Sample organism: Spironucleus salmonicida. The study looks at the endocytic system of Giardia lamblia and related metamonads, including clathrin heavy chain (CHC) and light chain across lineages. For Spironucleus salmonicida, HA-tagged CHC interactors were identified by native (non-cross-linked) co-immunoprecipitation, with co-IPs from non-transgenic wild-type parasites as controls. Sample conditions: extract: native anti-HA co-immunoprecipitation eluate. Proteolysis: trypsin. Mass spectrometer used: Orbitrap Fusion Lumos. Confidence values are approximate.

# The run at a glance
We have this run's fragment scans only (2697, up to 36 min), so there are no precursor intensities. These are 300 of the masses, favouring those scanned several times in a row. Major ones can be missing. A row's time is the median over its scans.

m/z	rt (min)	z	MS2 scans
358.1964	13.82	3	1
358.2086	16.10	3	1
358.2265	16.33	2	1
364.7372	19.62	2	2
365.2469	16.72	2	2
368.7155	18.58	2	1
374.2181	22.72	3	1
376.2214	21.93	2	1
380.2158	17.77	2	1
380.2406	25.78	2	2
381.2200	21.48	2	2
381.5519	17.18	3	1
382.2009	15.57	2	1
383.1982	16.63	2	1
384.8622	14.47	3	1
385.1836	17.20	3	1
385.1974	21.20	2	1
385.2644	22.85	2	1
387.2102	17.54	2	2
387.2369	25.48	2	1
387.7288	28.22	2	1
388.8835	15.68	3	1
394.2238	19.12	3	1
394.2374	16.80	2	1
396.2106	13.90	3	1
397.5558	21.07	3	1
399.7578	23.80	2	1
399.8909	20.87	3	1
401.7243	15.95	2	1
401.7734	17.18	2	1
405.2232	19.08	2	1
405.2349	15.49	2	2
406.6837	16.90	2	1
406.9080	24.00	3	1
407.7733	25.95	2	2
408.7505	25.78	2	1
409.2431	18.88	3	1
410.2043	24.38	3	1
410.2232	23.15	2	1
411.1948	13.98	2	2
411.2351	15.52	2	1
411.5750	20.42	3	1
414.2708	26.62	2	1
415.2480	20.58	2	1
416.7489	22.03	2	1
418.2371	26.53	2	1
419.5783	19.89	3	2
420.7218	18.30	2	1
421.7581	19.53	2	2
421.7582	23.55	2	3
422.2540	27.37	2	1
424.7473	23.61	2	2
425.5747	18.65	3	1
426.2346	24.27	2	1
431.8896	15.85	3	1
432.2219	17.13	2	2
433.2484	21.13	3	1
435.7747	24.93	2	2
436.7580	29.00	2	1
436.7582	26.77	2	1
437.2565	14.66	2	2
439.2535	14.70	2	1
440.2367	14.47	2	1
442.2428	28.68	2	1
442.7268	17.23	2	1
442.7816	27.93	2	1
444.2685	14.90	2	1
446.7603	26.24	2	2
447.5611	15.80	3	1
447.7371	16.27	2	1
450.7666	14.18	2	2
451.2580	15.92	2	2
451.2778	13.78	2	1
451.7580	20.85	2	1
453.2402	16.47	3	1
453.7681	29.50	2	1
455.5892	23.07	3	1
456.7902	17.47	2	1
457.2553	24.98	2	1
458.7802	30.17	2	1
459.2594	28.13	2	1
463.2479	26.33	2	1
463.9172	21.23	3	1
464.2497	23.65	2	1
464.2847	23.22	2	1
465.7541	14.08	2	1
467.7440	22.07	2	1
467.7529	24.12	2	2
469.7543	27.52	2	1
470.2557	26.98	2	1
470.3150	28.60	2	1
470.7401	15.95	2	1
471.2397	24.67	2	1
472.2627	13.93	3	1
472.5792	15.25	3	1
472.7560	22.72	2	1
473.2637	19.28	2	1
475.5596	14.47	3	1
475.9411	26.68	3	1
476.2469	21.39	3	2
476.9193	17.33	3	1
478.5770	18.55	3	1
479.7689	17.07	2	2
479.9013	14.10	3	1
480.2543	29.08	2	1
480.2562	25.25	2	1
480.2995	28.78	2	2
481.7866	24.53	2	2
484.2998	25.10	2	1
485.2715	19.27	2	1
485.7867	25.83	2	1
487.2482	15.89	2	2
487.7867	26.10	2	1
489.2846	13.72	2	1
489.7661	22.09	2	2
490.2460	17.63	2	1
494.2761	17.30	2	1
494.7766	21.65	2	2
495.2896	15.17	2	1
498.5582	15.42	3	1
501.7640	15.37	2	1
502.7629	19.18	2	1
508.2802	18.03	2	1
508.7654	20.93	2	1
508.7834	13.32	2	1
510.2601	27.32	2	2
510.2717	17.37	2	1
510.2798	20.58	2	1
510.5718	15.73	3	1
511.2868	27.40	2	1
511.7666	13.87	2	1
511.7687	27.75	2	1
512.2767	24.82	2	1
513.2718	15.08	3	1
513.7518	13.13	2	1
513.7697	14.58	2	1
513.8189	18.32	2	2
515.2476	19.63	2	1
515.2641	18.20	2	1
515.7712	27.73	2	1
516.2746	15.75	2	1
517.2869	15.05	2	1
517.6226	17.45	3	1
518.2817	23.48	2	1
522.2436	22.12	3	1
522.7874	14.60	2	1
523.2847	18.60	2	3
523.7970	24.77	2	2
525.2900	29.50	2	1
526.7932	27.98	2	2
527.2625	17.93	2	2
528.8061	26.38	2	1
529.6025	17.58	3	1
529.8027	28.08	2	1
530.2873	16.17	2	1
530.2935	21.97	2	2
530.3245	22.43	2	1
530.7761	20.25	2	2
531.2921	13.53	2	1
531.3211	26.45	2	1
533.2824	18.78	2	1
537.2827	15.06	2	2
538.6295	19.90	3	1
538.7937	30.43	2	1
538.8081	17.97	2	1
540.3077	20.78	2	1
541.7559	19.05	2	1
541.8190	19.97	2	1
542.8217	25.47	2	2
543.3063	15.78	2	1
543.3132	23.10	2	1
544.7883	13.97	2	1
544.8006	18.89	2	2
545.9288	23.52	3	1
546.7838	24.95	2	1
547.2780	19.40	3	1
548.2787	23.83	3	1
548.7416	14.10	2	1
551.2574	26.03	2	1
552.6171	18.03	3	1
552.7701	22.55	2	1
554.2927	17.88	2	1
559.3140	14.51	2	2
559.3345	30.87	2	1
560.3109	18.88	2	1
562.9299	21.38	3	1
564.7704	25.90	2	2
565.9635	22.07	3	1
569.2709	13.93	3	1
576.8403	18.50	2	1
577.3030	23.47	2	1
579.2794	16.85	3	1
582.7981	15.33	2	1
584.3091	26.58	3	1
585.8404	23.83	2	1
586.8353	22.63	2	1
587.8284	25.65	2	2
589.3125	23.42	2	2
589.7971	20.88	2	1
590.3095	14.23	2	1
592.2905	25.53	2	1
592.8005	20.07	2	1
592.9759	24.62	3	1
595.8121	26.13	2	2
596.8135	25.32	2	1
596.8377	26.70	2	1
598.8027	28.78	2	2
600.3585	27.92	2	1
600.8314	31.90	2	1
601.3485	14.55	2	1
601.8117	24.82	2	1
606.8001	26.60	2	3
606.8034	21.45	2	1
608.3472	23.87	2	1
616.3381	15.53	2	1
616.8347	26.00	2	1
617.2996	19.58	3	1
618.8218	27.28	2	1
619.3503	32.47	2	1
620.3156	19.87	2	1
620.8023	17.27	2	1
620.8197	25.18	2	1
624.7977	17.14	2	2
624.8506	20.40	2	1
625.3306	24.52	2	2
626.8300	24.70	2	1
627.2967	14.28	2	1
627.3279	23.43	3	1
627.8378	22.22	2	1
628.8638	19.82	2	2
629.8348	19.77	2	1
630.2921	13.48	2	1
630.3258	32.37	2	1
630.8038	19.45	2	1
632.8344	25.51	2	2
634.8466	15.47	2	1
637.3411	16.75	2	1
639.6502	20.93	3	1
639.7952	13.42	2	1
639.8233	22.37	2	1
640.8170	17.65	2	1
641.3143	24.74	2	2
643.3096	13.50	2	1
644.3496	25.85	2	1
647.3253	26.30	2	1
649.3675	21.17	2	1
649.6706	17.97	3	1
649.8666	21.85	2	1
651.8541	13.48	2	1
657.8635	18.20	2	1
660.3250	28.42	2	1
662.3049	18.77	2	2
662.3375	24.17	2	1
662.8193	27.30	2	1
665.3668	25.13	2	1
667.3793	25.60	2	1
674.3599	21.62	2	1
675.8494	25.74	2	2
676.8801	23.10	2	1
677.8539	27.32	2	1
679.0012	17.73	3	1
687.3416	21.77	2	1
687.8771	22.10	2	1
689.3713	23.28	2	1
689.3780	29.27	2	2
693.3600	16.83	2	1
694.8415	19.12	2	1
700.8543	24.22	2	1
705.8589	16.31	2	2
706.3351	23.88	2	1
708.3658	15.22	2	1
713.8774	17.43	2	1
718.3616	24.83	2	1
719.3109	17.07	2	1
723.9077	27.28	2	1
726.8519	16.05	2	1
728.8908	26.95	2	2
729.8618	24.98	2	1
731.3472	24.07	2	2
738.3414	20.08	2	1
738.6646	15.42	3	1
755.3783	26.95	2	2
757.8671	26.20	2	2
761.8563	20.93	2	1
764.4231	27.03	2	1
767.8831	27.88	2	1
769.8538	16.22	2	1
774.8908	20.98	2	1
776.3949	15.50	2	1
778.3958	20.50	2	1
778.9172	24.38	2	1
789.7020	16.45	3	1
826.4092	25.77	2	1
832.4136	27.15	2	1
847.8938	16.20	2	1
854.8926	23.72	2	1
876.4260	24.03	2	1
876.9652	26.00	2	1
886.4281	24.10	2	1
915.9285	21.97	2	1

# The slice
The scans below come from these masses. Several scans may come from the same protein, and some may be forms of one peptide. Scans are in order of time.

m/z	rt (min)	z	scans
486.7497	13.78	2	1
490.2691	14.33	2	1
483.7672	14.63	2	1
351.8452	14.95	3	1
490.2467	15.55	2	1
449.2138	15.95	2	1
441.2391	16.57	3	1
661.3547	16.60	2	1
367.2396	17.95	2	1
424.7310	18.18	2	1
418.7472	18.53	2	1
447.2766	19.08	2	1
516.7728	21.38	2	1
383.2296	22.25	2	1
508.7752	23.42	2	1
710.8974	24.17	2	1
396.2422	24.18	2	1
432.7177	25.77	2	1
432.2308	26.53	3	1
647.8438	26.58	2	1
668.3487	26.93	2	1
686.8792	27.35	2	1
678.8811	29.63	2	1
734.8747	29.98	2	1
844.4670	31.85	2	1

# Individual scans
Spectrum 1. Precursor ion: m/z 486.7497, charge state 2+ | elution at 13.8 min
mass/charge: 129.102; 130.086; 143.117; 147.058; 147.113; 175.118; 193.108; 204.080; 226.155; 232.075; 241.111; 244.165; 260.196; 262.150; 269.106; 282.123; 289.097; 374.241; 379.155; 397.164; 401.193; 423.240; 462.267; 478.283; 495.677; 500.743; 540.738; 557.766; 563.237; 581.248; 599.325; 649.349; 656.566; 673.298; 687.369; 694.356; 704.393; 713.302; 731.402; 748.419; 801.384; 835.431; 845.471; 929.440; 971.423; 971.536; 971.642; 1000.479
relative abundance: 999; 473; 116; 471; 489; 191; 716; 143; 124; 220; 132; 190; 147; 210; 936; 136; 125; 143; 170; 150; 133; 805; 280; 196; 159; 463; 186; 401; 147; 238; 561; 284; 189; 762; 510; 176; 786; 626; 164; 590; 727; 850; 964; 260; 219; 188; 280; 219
Assignment: HMQTTNLK, probability 99%
Explained peaks:
y1-H2O	129.10
y1-NH3	130.09
y1	147.11
a2	241.11
y2	260.20
b2	269.11
y3	374.24
b3-H2O	379.16
b3	397.16
b5-H2O	581.25
y6-NH3	687.37
y6	704.39
b6	713.30
y7	835.43

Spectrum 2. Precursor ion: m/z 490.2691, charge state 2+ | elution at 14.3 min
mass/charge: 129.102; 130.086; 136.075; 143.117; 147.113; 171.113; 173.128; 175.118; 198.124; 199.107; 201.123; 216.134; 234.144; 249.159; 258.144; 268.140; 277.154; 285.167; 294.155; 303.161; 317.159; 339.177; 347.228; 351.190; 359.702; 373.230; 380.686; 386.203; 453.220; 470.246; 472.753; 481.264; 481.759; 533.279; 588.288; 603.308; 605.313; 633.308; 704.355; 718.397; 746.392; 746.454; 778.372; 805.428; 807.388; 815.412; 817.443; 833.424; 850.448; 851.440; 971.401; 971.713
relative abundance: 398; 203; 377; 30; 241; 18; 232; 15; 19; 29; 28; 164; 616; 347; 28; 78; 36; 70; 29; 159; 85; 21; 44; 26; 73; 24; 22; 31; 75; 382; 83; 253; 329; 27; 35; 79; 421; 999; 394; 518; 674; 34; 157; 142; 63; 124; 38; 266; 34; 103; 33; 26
Assignment: QRANYLSK, probability 85%; alternatively another sequence or form, probability 15%
Explained peaks:
y1-H2O	129.10
y1-NH3	130.09
immonium Y	136.08
y1	147.11
int(LS-CO)	173.13
int(LS)	201.12
y2-H2O	216.13
y2	234.14
int(YL-CO)	249.16
b2-NH3	268.14
int(YL)	277.15
b2	285.17
b5 2+	317.16
b3-NH3	339.18
y3	347.23
b4-NH3	453.22
b4	470.25
precursor-H2O 2+	481.26
precursor-NH3 2+	481.76
a5	605.31
b5	633.31
a6	718.40
b6	746.39
a7	805.43
b7-H2O	815.41
b7	833.42

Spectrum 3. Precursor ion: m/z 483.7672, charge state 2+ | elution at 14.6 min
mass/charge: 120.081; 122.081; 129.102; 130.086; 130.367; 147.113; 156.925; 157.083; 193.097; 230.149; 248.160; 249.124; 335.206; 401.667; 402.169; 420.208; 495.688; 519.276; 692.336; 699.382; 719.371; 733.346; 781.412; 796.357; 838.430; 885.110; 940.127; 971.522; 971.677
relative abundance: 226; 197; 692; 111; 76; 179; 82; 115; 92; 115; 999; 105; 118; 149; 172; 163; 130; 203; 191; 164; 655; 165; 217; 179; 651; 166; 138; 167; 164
Assignment: KGYVVGDTK, probability 99%
Explained peaks:
y1-H2O	129.10
y1-NH3	130.09
y1	147.11
y2-H2O	230.15
y2	248.16
y4	420.21
y5	519.28
b7	719.37
y7	781.41
y8	838.43

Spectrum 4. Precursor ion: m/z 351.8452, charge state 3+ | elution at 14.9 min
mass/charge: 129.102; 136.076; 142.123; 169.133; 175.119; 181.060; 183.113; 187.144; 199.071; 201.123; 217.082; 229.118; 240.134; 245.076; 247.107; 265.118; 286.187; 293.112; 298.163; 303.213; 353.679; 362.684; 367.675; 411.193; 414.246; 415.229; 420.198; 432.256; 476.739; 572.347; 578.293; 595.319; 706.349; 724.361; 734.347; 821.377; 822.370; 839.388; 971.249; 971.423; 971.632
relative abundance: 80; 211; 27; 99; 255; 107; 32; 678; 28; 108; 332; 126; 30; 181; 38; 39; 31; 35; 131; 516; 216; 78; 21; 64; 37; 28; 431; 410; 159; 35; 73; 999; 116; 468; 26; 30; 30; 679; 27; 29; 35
Assignment: TLDEYEKR, probability 99%
Explained peaks:
immonium Y	136.08
y1	175.12
a2	187.14
int(LD-CO)	201.12
int(DE-CO)	217.08
int(LD)	229.12
int(DE)	245.08
int(EY-CO)	265.12
y2-NH3	286.19
int(EY)	293.11
y4 2+	298.16
y2	303.21
y5-H2O 2+	353.68
y5 2+	362.68
y6-H2O 2+	411.19
y3-H2O	414.25
y3-NH3	415.23
y6 2+	420.20
y3	432.26
y7 2+	476.74
y4-NH3	578.29
y4	595.32
y5-H2O	706.35
y5	724.36
y6-H2O	821.38
y6	839.39

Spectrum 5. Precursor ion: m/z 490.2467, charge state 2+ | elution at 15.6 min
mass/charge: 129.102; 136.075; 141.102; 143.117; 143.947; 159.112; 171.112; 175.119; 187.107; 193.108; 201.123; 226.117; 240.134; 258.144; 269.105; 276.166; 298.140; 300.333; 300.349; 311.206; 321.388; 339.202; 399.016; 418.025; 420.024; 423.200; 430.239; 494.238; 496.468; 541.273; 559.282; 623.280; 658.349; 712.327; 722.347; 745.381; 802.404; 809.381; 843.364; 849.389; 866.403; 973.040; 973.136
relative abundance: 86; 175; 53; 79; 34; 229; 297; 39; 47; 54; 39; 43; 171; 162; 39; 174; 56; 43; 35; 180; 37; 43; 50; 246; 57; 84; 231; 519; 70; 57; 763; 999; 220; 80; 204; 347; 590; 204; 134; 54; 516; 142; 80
Assignment: LGSVEATM[+15.9949]R, probability 99%
Explained peaks:
a2	143.12
int(SV-CO)	159.11
b2	171.11
y1	175.12
int(SV)	187.11
b3-H2O	240.13
b3	258.14
b4-H2O	339.20
y3	423.20
y4-CH4SO	430.24
y4	494.24
y5-CH4SO	559.28
y5	623.28
y6-CH4SO	658.35
y6	722.35
y7-CH4SO	745.38
y8-CH4SO	802.40
y7	809.38
y8	866.40

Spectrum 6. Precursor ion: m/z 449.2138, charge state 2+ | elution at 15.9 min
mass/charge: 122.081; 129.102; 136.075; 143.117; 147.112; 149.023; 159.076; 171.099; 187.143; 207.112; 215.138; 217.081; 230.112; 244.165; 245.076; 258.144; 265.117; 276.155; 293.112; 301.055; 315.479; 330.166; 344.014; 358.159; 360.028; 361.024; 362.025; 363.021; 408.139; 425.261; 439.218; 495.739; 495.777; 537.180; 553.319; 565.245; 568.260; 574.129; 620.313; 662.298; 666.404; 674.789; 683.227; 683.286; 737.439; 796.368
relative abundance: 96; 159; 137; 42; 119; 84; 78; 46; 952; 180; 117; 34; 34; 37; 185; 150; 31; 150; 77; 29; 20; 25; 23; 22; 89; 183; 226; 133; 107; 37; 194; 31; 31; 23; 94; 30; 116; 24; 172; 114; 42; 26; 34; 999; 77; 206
Against scan 4, the neutral mass is about 156.10 Da lighter. Moved by the same mass: scan 4's y2 to 147.11 (y1 here), y3 to 276.16 (y2 here), y4 to 439.22 (y3 here), y5 to 568.26 (y4 here), y6 to 683.29 (y5 here).
Assignment: TLDEYEK, probability 99%
Explained peaks:
y1-H2O	129.10
immonium Y	136.08
y1	147.11
a2	187.14
b2	215.14
int(DE-CO)	217.08
int(DE)	245.08
y2-H2O	258.14
int(EY-CO)	265.12
y2	276.16
int(EY)	293.11
b3	330.17
int(LDE)	358.16
int(DEY)	408.14
y3	439.22
int(DEYE)	537.18
y4	568.26
y5	683.29
y6	796.37

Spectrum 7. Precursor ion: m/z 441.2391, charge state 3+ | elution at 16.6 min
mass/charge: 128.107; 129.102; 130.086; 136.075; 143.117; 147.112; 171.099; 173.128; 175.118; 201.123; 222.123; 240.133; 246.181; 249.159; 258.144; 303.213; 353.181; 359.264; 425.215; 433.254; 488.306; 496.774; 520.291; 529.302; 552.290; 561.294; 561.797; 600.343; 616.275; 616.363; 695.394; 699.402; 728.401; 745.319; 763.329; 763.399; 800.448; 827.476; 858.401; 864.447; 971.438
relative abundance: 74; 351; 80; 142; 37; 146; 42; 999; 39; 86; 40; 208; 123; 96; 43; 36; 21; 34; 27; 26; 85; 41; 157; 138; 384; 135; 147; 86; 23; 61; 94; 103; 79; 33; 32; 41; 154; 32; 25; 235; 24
Assignment: SIEKTM[+15.9949]QEIVK, probability 99%
Explained peaks:
y1-H2O	129.10
y1-NH3	130.09
y1	147.11
a2	173.13
b2	201.12
int(EK-H2O)	240.13
y2	246.18
int(EK)	258.14
y3	359.26
y4	488.31
y8 2+	496.77
y9-H2O 2+	552.29
y9 2+	561.29
y9 2+ iso1	561.80
y5	616.36
y6-CH4SO	699.40
y6	763.40
y7-CH4SO	800.45
y7	864.45

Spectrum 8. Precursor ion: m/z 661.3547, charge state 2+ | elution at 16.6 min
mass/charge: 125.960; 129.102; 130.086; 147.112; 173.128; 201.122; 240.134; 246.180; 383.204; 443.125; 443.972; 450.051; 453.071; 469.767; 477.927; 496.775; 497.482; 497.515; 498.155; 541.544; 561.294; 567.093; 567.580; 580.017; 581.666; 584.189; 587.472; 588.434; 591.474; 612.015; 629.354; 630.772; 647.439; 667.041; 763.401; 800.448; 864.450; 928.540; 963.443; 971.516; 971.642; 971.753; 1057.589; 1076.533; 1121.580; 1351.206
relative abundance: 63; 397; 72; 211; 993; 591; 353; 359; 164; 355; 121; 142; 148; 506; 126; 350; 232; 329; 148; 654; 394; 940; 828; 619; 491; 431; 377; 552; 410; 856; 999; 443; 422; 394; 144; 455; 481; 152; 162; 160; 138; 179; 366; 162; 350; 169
Same neutral mass as scan 7, in a different charge state and at about the same time. Shared peaks include scan 7's b2, y1, y2, y6, y7, y8 2+ and y9 2+.
Assignment: SIEKTM[+15.9949]QEIVK, probability 99%
Explained peaks:
y1-H2O	129.10
y1-NH3	130.09
y1	147.11
a2	173.13
b2	201.12
y2	246.18
y8 2+	496.78
y9 2+	561.29
precursor-CH4SO 2+	629.35
y6	763.40
y7-CH4SO	800.45
y7	864.45
y8-CH4SO	928.54
b8	963.44
y9-CH4SO	1057.59
b9	1076.53
y9	1121.58

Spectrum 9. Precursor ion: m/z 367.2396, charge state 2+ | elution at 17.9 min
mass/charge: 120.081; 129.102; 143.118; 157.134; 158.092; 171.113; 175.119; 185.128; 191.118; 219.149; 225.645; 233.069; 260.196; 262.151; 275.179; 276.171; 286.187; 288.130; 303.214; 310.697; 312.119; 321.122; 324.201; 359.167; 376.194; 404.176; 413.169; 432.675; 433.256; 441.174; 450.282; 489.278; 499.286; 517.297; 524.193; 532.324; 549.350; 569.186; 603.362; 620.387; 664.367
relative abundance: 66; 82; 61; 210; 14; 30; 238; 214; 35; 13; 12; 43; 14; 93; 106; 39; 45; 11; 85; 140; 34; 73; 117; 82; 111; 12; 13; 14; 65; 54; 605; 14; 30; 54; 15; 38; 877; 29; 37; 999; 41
Assignment: unknown

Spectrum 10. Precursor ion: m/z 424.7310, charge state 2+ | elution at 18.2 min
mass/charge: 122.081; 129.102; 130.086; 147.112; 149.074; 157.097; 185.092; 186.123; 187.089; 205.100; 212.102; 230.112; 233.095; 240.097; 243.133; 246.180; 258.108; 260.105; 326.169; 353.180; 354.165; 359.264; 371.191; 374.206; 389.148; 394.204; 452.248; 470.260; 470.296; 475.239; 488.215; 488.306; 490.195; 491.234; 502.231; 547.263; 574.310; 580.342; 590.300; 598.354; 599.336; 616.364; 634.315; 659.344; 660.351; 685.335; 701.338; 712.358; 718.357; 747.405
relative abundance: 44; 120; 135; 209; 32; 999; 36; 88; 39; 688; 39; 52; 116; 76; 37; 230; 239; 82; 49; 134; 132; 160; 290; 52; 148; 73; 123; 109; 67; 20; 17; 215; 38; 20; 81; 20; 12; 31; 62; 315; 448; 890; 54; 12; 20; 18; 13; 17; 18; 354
Against scan 8, this peptide measures about 473.25 Da lighter. Shared peaks include that scan's y1 and y2. Shifted by that mass: that scan's b8 to 490.20 (b4 here).
Assignment: TMQEIVK, probability 99%
Explained peaks:
y1-H2O	129.10
y1-NH3	130.09
y1	147.11
a2	205.10
int(QE-CO)	230.11
b2	233.10
int(QE-H2O)	240.10
int(EI)	243.13
y2	246.18
int(QE)	258.11
int(MQ)	260.11
int(QEI-H2O)	353.18
y3	359.26
int(QEI)	371.19
y6 2+	374.21
int(MQE)	389.15
int(QEIV)	470.26
y4-H2O	470.30
y4	488.31
b4	490.20
int(MQEI)	502.23
y5-H2O	598.35
y5-NH3	599.34
y5	616.36
y6	747.41

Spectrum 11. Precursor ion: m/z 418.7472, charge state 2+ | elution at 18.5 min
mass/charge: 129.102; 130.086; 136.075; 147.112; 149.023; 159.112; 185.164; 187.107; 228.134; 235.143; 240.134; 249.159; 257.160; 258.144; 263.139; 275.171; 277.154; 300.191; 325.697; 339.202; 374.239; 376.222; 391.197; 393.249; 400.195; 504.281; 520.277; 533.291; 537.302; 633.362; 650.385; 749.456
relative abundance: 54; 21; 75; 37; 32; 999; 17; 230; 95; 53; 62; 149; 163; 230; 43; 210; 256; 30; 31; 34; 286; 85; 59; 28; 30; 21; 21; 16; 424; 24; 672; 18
Assignment: SVIYVQK, probability 99%
Explained peaks:
y1-H2O	129.10
y1-NH3	130.09
immonium Y	136.08
y1	147.11
a2	159.11
b2	187.11
int(VQ)	228.13
int(YV-CO)	235.14
int(IY-CO)	249.16
y2-H2O	257.16
y2-NH3	258.14
int(YV)	263.14
y2	275.17
int(IY)	277.15
b3	300.19
y5 2+	325.70
y3	374.24
int(VIY)	376.22
int(YVQ)	391.20
int(IYVQ)	504.28
y4-NH3	520.28
y4	537.30
y5-NH3	633.36
y5	650.39
y6	749.46

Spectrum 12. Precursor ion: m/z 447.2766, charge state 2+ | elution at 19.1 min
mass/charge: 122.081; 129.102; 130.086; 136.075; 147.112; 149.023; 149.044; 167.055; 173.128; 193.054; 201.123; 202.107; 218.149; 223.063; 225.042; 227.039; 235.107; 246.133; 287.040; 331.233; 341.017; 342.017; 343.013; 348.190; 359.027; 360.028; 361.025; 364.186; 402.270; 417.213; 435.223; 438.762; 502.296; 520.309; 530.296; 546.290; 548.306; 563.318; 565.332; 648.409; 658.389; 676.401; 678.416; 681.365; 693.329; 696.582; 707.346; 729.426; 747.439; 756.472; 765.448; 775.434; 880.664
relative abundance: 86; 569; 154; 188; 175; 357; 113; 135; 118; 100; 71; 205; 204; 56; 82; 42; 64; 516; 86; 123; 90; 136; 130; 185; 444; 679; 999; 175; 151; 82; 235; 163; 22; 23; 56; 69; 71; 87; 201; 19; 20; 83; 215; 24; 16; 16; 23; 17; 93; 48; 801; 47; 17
Assignment: KSLYALAK, probability 99%
Explained peaks:
y1-H2O	129.10
y1-NH3	130.09
immonium Y	136.08
y1	147.11
y2-NH3	201.12
y2	218.15
y3	331.23
int(LYA)	348.19
int(SLY)	364.19
y4	402.27
int(SLYA)	435.22
precursor-NH3 2+	438.76
b5-NH3	546.29
y5-NH3	548.31
b5	563.32
y5	565.33
a6	648.41
b6-H2O	658.39
b6	676.40
y6	678.42
b7-H2O	729.43
b7	747.44
y7	765.45

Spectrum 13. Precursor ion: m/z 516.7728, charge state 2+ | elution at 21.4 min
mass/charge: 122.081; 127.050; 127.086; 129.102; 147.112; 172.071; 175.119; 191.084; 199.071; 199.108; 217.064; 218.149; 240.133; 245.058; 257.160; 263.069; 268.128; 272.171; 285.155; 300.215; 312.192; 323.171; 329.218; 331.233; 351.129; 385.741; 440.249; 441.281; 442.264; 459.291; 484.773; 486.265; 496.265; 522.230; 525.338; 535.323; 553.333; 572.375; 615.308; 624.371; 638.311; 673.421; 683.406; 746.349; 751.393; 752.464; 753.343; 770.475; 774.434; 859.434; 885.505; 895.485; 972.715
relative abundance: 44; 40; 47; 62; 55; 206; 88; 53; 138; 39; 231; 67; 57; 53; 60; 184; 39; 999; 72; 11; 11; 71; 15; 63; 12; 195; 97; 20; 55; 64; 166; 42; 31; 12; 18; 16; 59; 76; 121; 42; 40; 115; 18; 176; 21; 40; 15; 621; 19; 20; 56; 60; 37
Assignment: M[+15.9949]DPTLQLAK, probability 99%
Explained peaks:
y1-H2O	129.10
y1	147.11
b2-CH4SO	199.07
y2	218.15
b2-H2O	245.06
b2	263.07
int(PTL)	312.19
y3	331.23
y7 2+	385.74
int(PTLQ)	440.25
y4-H2O	441.28
y4-NH3	442.26
y4	459.29
precursor-CH4SO 2+	484.77
int(PTLQL)	553.33
y5	572.38
int(PTLQLA)	624.37
b6-CH4SO	638.31
y6	673.42
b7-CH4SO	751.39
y7-H2O	752.46
y7	770.48
y8	885.51
Probable second peptide in the scan: GNIMEVDPR, 2+, precursor 515.75. Ions: b2 172.07, y1 175.12, y2 272.17, b3 285.16, y4 486.27, y5 615.31, y6 746.35, y7 859.43

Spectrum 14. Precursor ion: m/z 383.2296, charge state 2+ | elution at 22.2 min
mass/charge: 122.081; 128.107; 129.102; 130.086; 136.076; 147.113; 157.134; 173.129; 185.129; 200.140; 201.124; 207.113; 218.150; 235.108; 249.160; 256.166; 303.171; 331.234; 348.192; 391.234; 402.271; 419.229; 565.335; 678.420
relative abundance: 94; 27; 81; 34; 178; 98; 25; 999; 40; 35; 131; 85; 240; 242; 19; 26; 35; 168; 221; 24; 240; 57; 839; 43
Against scan 12, the neutral mass is about 128.09 Da lighter. Shared peaks include that scan's y1, y2, y3, y4, y5 and y6.
Assignment: SLYALAK, probability 98%
Explained peaks:
y1-H2O	129.10
y1-NH3	130.09
immonium Y	136.08
y1	147.11
int(AL-CO)	157.13
a2	173.13
int(AL)	185.13
y2-H2O	200.14
b2	201.12
int(YA-CO)	207.11
y2	218.15
int(YA)	235.11
int(ALA)	256.17
y3	331.23
int(LYA)	348.19
y4	402.27
int(YALA)	419.23
y5	565.34
y6	678.42

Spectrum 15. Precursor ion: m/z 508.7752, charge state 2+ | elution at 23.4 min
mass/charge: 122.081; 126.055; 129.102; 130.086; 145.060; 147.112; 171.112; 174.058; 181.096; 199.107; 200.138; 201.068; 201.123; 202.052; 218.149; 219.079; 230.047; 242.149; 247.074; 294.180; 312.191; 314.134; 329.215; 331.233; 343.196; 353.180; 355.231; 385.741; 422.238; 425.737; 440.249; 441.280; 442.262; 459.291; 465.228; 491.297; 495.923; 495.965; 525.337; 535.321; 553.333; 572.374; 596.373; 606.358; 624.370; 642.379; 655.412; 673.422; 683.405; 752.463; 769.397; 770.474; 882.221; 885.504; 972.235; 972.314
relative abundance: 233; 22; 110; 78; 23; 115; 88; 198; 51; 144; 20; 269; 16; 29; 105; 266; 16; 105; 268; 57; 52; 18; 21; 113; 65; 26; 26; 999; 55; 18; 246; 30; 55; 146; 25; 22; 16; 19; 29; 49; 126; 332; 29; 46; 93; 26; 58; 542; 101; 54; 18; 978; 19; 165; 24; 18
Compared with scan 13, this peptide measures about 16.00 Da lighter. Recurring here: that scan's y2, y3, y4, y5, y6, y7, y7 2+ and y8. Shifted by that mass: that scan's b2 to 247.07.
Assignment: MDPTLQLAK, probability 99%
Explained peaks:
y1-H2O	129.10
y1-NH3	130.09
y1	147.11
int(PT-CO)	171.11
int(PT-H2O)	181.10
int(PT)	199.11
y2-H2O	200.14
y2-NH3	201.12
y2	218.15
a2	219.08
int(LQ)	242.15
b2	247.07
int(PTL-H2O)	294.18
int(PTL)	312.19
int(DPT)	314.13
y3	331.23
int(TLQ)	343.20
int(LQL)	355.23
y7 2+	385.74
int(PTLQ)	440.25
y4-H2O	441.28
y4-NH3	442.26
y4	459.29
int(PTLQL)	553.33
y5	572.37
int(PTLQLA)	624.37
y6-H2O	655.41
y6	673.42
y7-H2O	752.46
y7	770.47
y8	885.50

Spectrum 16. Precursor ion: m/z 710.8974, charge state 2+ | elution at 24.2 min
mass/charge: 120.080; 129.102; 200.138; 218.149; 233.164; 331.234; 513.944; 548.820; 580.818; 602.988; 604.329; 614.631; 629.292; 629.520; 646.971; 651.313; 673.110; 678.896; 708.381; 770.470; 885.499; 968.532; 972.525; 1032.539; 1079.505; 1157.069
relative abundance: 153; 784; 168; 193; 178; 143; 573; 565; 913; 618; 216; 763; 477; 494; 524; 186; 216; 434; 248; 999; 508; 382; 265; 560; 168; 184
Against scan 13, the neutral mass is about 388.25 Da heavier. The peaks in common include scan 13's y2, y3, y7 and y8. Moved by the same mass: scan 13's b2 to 651.31 (b5 here).
Assignment: LFKM[+15.9949]DPTLQLAK, probability 99%
Explained peaks:
immonium F	120.08
y1-H2O	129.10
y2-H2O	200.14
y2	218.15
a2	233.16
y3	331.23
y10-CH4SO 2+	548.82
y10 2+	580.82
b5	651.31
precursor-CH4SO 2+	678.90
y7	770.47
y8	885.50
y9-CH4SO	968.53
y9	1032.54

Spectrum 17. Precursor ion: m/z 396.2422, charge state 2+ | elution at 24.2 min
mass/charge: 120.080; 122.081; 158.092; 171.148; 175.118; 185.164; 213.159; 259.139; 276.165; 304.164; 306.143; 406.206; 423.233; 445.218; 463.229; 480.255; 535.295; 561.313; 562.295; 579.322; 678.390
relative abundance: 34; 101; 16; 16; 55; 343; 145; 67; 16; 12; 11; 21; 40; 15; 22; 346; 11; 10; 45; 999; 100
Assignment: LVVGFTR, probability 99%
Explained peaks:
immonium F	120.08
y1-NH3	158.09
y1	175.12
a2	185.16
b2	213.16
y2-NH3	259.14
y2	276.17
int(VGF)	304.16
int(GFT)	306.14
y3-NH3	406.21
y3	423.23
y4-NH3	463.23
y4	480.26
y5-H2O	561.31
y5-NH3	562.30
y5	579.32
y6	678.39

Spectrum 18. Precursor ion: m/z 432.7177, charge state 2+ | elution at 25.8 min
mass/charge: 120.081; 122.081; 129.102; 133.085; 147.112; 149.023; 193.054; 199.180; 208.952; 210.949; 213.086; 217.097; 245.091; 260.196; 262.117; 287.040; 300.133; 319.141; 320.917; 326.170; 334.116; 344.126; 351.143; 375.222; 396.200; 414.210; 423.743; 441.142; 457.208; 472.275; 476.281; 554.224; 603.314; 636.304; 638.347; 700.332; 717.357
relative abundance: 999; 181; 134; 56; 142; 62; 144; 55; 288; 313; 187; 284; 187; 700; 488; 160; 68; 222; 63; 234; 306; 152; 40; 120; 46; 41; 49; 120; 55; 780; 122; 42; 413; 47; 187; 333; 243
Assignment: FNMPDLK, probability 99%
Explained peaks:
immonium F	120.08
y1-H2O	129.10
y1	147.11
int(PD)	213.09
b2-NH3	245.09
y2	260.20
b2	262.12
int(PDL)	326.17
int(MPD)	344.13
y3	375.22
int(MPDL)	457.21
y4	472.28
y5	603.31
y6-NH3	700.33
y6	717.36

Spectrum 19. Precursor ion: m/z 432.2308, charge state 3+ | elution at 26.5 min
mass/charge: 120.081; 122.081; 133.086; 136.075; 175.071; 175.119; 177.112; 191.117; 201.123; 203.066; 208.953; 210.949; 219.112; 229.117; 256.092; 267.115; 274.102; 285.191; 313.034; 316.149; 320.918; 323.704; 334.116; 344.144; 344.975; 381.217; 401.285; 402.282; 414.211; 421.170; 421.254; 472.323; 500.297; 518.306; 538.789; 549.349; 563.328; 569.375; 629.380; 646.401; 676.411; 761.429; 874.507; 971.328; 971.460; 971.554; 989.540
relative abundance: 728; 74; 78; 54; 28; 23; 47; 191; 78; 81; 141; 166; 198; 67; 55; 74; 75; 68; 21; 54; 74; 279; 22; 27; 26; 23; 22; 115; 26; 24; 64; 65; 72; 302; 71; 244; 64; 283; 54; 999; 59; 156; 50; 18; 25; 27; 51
Assignment: FASDLDPFVRK, probability 99%
Explained peaks:
immonium F	120.08
int(SD-CO)	175.07
a2	191.12
int(DL-CO)	201.12
int(SD)	203.07
b2	219.11
int(DL)	229.12
int(ASD-H2O)	256.09
int(ASD)	274.10
int(SDL)	316.15
y5 2+	323.70
int(DLD)	344.14
y6 2+	381.22
y3	402.28
b4	421.17
int(PFVR)	500.30
y9 2+	538.79
y4	549.35
y5-NH3	629.38
y5	646.40
y6	761.43
y7	874.51
y8	989.54

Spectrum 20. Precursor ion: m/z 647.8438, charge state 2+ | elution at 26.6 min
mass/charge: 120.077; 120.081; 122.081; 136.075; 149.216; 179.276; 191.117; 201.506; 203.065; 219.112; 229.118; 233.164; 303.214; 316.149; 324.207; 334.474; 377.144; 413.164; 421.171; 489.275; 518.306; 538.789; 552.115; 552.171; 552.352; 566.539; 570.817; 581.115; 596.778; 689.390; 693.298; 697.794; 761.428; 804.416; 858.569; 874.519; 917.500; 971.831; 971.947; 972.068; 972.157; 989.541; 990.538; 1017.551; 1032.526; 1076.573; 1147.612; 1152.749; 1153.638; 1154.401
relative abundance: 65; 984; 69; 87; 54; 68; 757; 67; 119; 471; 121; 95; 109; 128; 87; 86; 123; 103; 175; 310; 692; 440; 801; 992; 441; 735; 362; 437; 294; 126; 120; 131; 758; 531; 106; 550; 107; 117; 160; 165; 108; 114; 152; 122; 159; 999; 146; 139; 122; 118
The same neutral mass as scan 19, at another charge and at about the same time. The peaks in common include scan 19's b2, b4, y6, y7, y8 and y9 2+.
Assignment: FASDLDPFVRK, probability 99%
Explained peaks:
immonium F	120.08
a2	191.12
b2	219.11
y2	303.21
int(SDL)	316.15
b4	421.17
y9 2+	538.79
y6	761.43
y7	874.52
y8	989.54
y9	1076.57
y10	1147.61
Probable second peptide in the scan: FNDLDSIGLSGR, 2+, precursor 647.33. Ions: b3 377.14, y5 489.28, y7 689.39, y8 804.42, y9 917.50, y10 1032.53

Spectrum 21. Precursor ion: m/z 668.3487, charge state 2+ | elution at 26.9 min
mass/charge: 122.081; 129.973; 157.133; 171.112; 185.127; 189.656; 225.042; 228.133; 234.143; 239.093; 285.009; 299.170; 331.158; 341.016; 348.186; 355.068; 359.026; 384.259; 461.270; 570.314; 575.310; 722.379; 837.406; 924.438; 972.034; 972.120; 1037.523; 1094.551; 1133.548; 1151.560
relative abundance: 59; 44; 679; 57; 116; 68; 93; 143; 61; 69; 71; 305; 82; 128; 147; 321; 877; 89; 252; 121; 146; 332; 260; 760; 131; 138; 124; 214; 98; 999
Assignment: AIGGLSDFNINSK, probability 99%
Explained peaks:
a2	157.13
int(IG)	171.11
b2	185.13
int(NI)	228.13
y2	234.14
b4	299.17
y3-NH3	331.16
y3	348.19
y4	461.27
y5	575.31
y6	722.38
y7	837.41
y8	924.44
y9	1037.52
y10	1094.55
y11-H2O	1133.55
y11	1151.56

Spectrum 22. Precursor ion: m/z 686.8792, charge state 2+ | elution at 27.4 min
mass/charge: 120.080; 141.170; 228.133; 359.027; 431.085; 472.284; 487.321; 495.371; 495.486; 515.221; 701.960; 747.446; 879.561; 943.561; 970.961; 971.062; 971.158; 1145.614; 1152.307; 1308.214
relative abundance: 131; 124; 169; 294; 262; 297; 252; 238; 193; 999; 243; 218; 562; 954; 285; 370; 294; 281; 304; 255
Assignment: INDSPVM[+15.9949]LVQIK, probability 90%
Explained peaks:
b2	228.13
y8 2+	472.28
y4	487.32
y6	747.45
y8-CH4SO	879.56
y8	943.56
y10	1145.61

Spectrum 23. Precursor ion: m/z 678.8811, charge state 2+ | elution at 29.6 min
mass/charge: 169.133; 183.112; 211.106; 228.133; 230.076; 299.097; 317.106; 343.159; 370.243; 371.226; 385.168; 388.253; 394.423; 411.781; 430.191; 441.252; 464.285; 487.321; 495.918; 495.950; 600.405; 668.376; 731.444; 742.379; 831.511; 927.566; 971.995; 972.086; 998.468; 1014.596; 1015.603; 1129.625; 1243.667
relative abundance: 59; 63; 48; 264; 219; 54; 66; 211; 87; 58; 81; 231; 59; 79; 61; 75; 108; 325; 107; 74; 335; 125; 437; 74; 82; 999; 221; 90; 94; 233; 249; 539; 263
Against scan 22, the neutral mass is about 16.00 Da lighter. Shared peaks include that scan's b2 and y4. Moved by the same mass, divided by the ion's charge: scan 22's y6 to 731.44, y8 to 927.57, y8 2+ to 464.29, y10 to 1129.63.
Assignment: INDSPVMLVQIK, probability 99%
Explained peaks:
b2-NH3	211.11
b2	228.13
int(ND)	230.08
int(NDS-H2O)	299.10
int(NDS)	317.11
b3	343.16
y3-H2O	370.24
y3-NH3	371.23
y3	388.25
b4	430.19
int(PVML)	441.25
y8 2+	464.29
y4	487.32
y5	600.41
int(PVMLVQ)	668.38
y6	731.44
y8	927.57
y9	1014.60
y9 iso1	1015.60
y10	1129.63
y11	1243.67

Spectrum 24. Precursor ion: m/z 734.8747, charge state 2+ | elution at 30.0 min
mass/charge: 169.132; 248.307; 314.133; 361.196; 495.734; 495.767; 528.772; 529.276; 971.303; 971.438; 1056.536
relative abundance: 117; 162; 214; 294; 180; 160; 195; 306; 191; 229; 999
Assignment: SEPVPQEIIDWR, probability 90%
Explained peaks:
b3	314.13
y2	361.20
y8 2+	528.77
y8	1056.54

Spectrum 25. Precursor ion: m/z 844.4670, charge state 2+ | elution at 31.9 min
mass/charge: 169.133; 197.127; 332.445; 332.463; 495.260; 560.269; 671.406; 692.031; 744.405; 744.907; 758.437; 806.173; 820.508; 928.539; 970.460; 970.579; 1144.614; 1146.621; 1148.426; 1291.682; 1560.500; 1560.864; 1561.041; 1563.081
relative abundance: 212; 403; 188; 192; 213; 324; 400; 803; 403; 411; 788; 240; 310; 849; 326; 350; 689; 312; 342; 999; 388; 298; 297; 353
Assignment: SIPVFTDGISPVLQSK, probability 90%
Explained peaks:
int(PV-CO)	169.13
int(PV)	197.13
int(PVFTD)	560.27
y6	671.41
y14 2+	744.41
y14 2+ iso1	744.91
y7	758.44
y9	928.54
y11	1144.61
y12	1291.68

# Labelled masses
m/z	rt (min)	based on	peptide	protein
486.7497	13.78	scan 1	HMQTTNLK	Beta adaptin (V6LGQ5)
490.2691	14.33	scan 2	QRANYLSK	Beta adaptin (V6LGQ5)
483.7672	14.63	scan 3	KGYVVGDTK	Elongation factor 1-alpha (V6LHU9)
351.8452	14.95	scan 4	TLDEYEKR	Elongation factor 1-alpha (V6LHU9)
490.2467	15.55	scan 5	LGSVEATM[+15.9949]R	Beta adaptin (V6LGQ5)
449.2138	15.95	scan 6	TLDEYEK	Elongation factor 1-alpha (V6LHU9)
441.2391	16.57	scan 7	SIEKTM[+15.9949]QEIVK	Beta adaptin (V6LGQ5)
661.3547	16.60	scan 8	SIEKTM[+15.9949]QEIVK	Beta adaptin (V6LGQ5)
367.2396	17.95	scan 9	unlabelled	-
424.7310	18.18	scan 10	TMQEIVK	Beta adaptin (V6LGQ5)
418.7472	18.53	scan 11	SVIYVQK	Beta adaptin (V6LGQ5)
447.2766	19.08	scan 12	KSLYALAK	Beta adaptin (V6LGQ5)
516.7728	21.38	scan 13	M[+15.9949]DPTLQLAK	Beta adaptin (V6LGQ5)
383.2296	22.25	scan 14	SLYALAK	Beta adaptin (V6LGQ5)
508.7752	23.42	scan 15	MDPTLQLAK	Beta adaptin (V6LGQ5)
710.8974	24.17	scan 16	LFKM[+15.9949]DPTLQLAK	Beta adaptin (V6LGQ5)
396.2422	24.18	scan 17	LVVGFTR	Beta adaptin (V6LGQ5)
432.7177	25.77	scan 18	FNMPDLK	Beta adaptin (V6LGQ5)
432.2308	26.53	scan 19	FASDLDPFVRK	Beta adaptin (V6LGQ5)
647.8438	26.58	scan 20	FASDLDPFVRK	Beta adaptin (V6LGQ5)
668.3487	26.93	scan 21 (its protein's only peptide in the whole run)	AIGGLSDFNINSK	Uncharacterized protein (V6LS74) (rests on one peptide)
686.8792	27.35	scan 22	INDSPVM[+15.9949]LVQIK	Beta adaptin (V6LGQ5)
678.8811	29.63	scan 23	INDSPVMLVQIK	Beta adaptin (V6LGQ5)
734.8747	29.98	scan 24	SEPVPQEIIDWR	Beta adaptin (V6LGQ5)
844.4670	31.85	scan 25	SIPVFTDGISPVLQSK	Beta adaptin (V6LGQ5)

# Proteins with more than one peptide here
- Scans 1, 2, 5, 7, 8, 10, 11, 12, 13, 14, 15, 16, 17, 18, 19, 20, 22, 23, 24 and 25: 16 peptides of Beta adaptin (SS50377_16525, V6LGQ5). These scans cover residues 4-15, 23-33, 51-58, 123-133, 348-355, 511-553, 558-566, 730-748 and 808-814 of its 979 residues.
- Scans 3, 4 and 6: 3 peptides of Elongation factor 1-alpha (SS50377_16931, V6LHU9). These scans cover residues 38-45 and 311-319 of its 438 residues.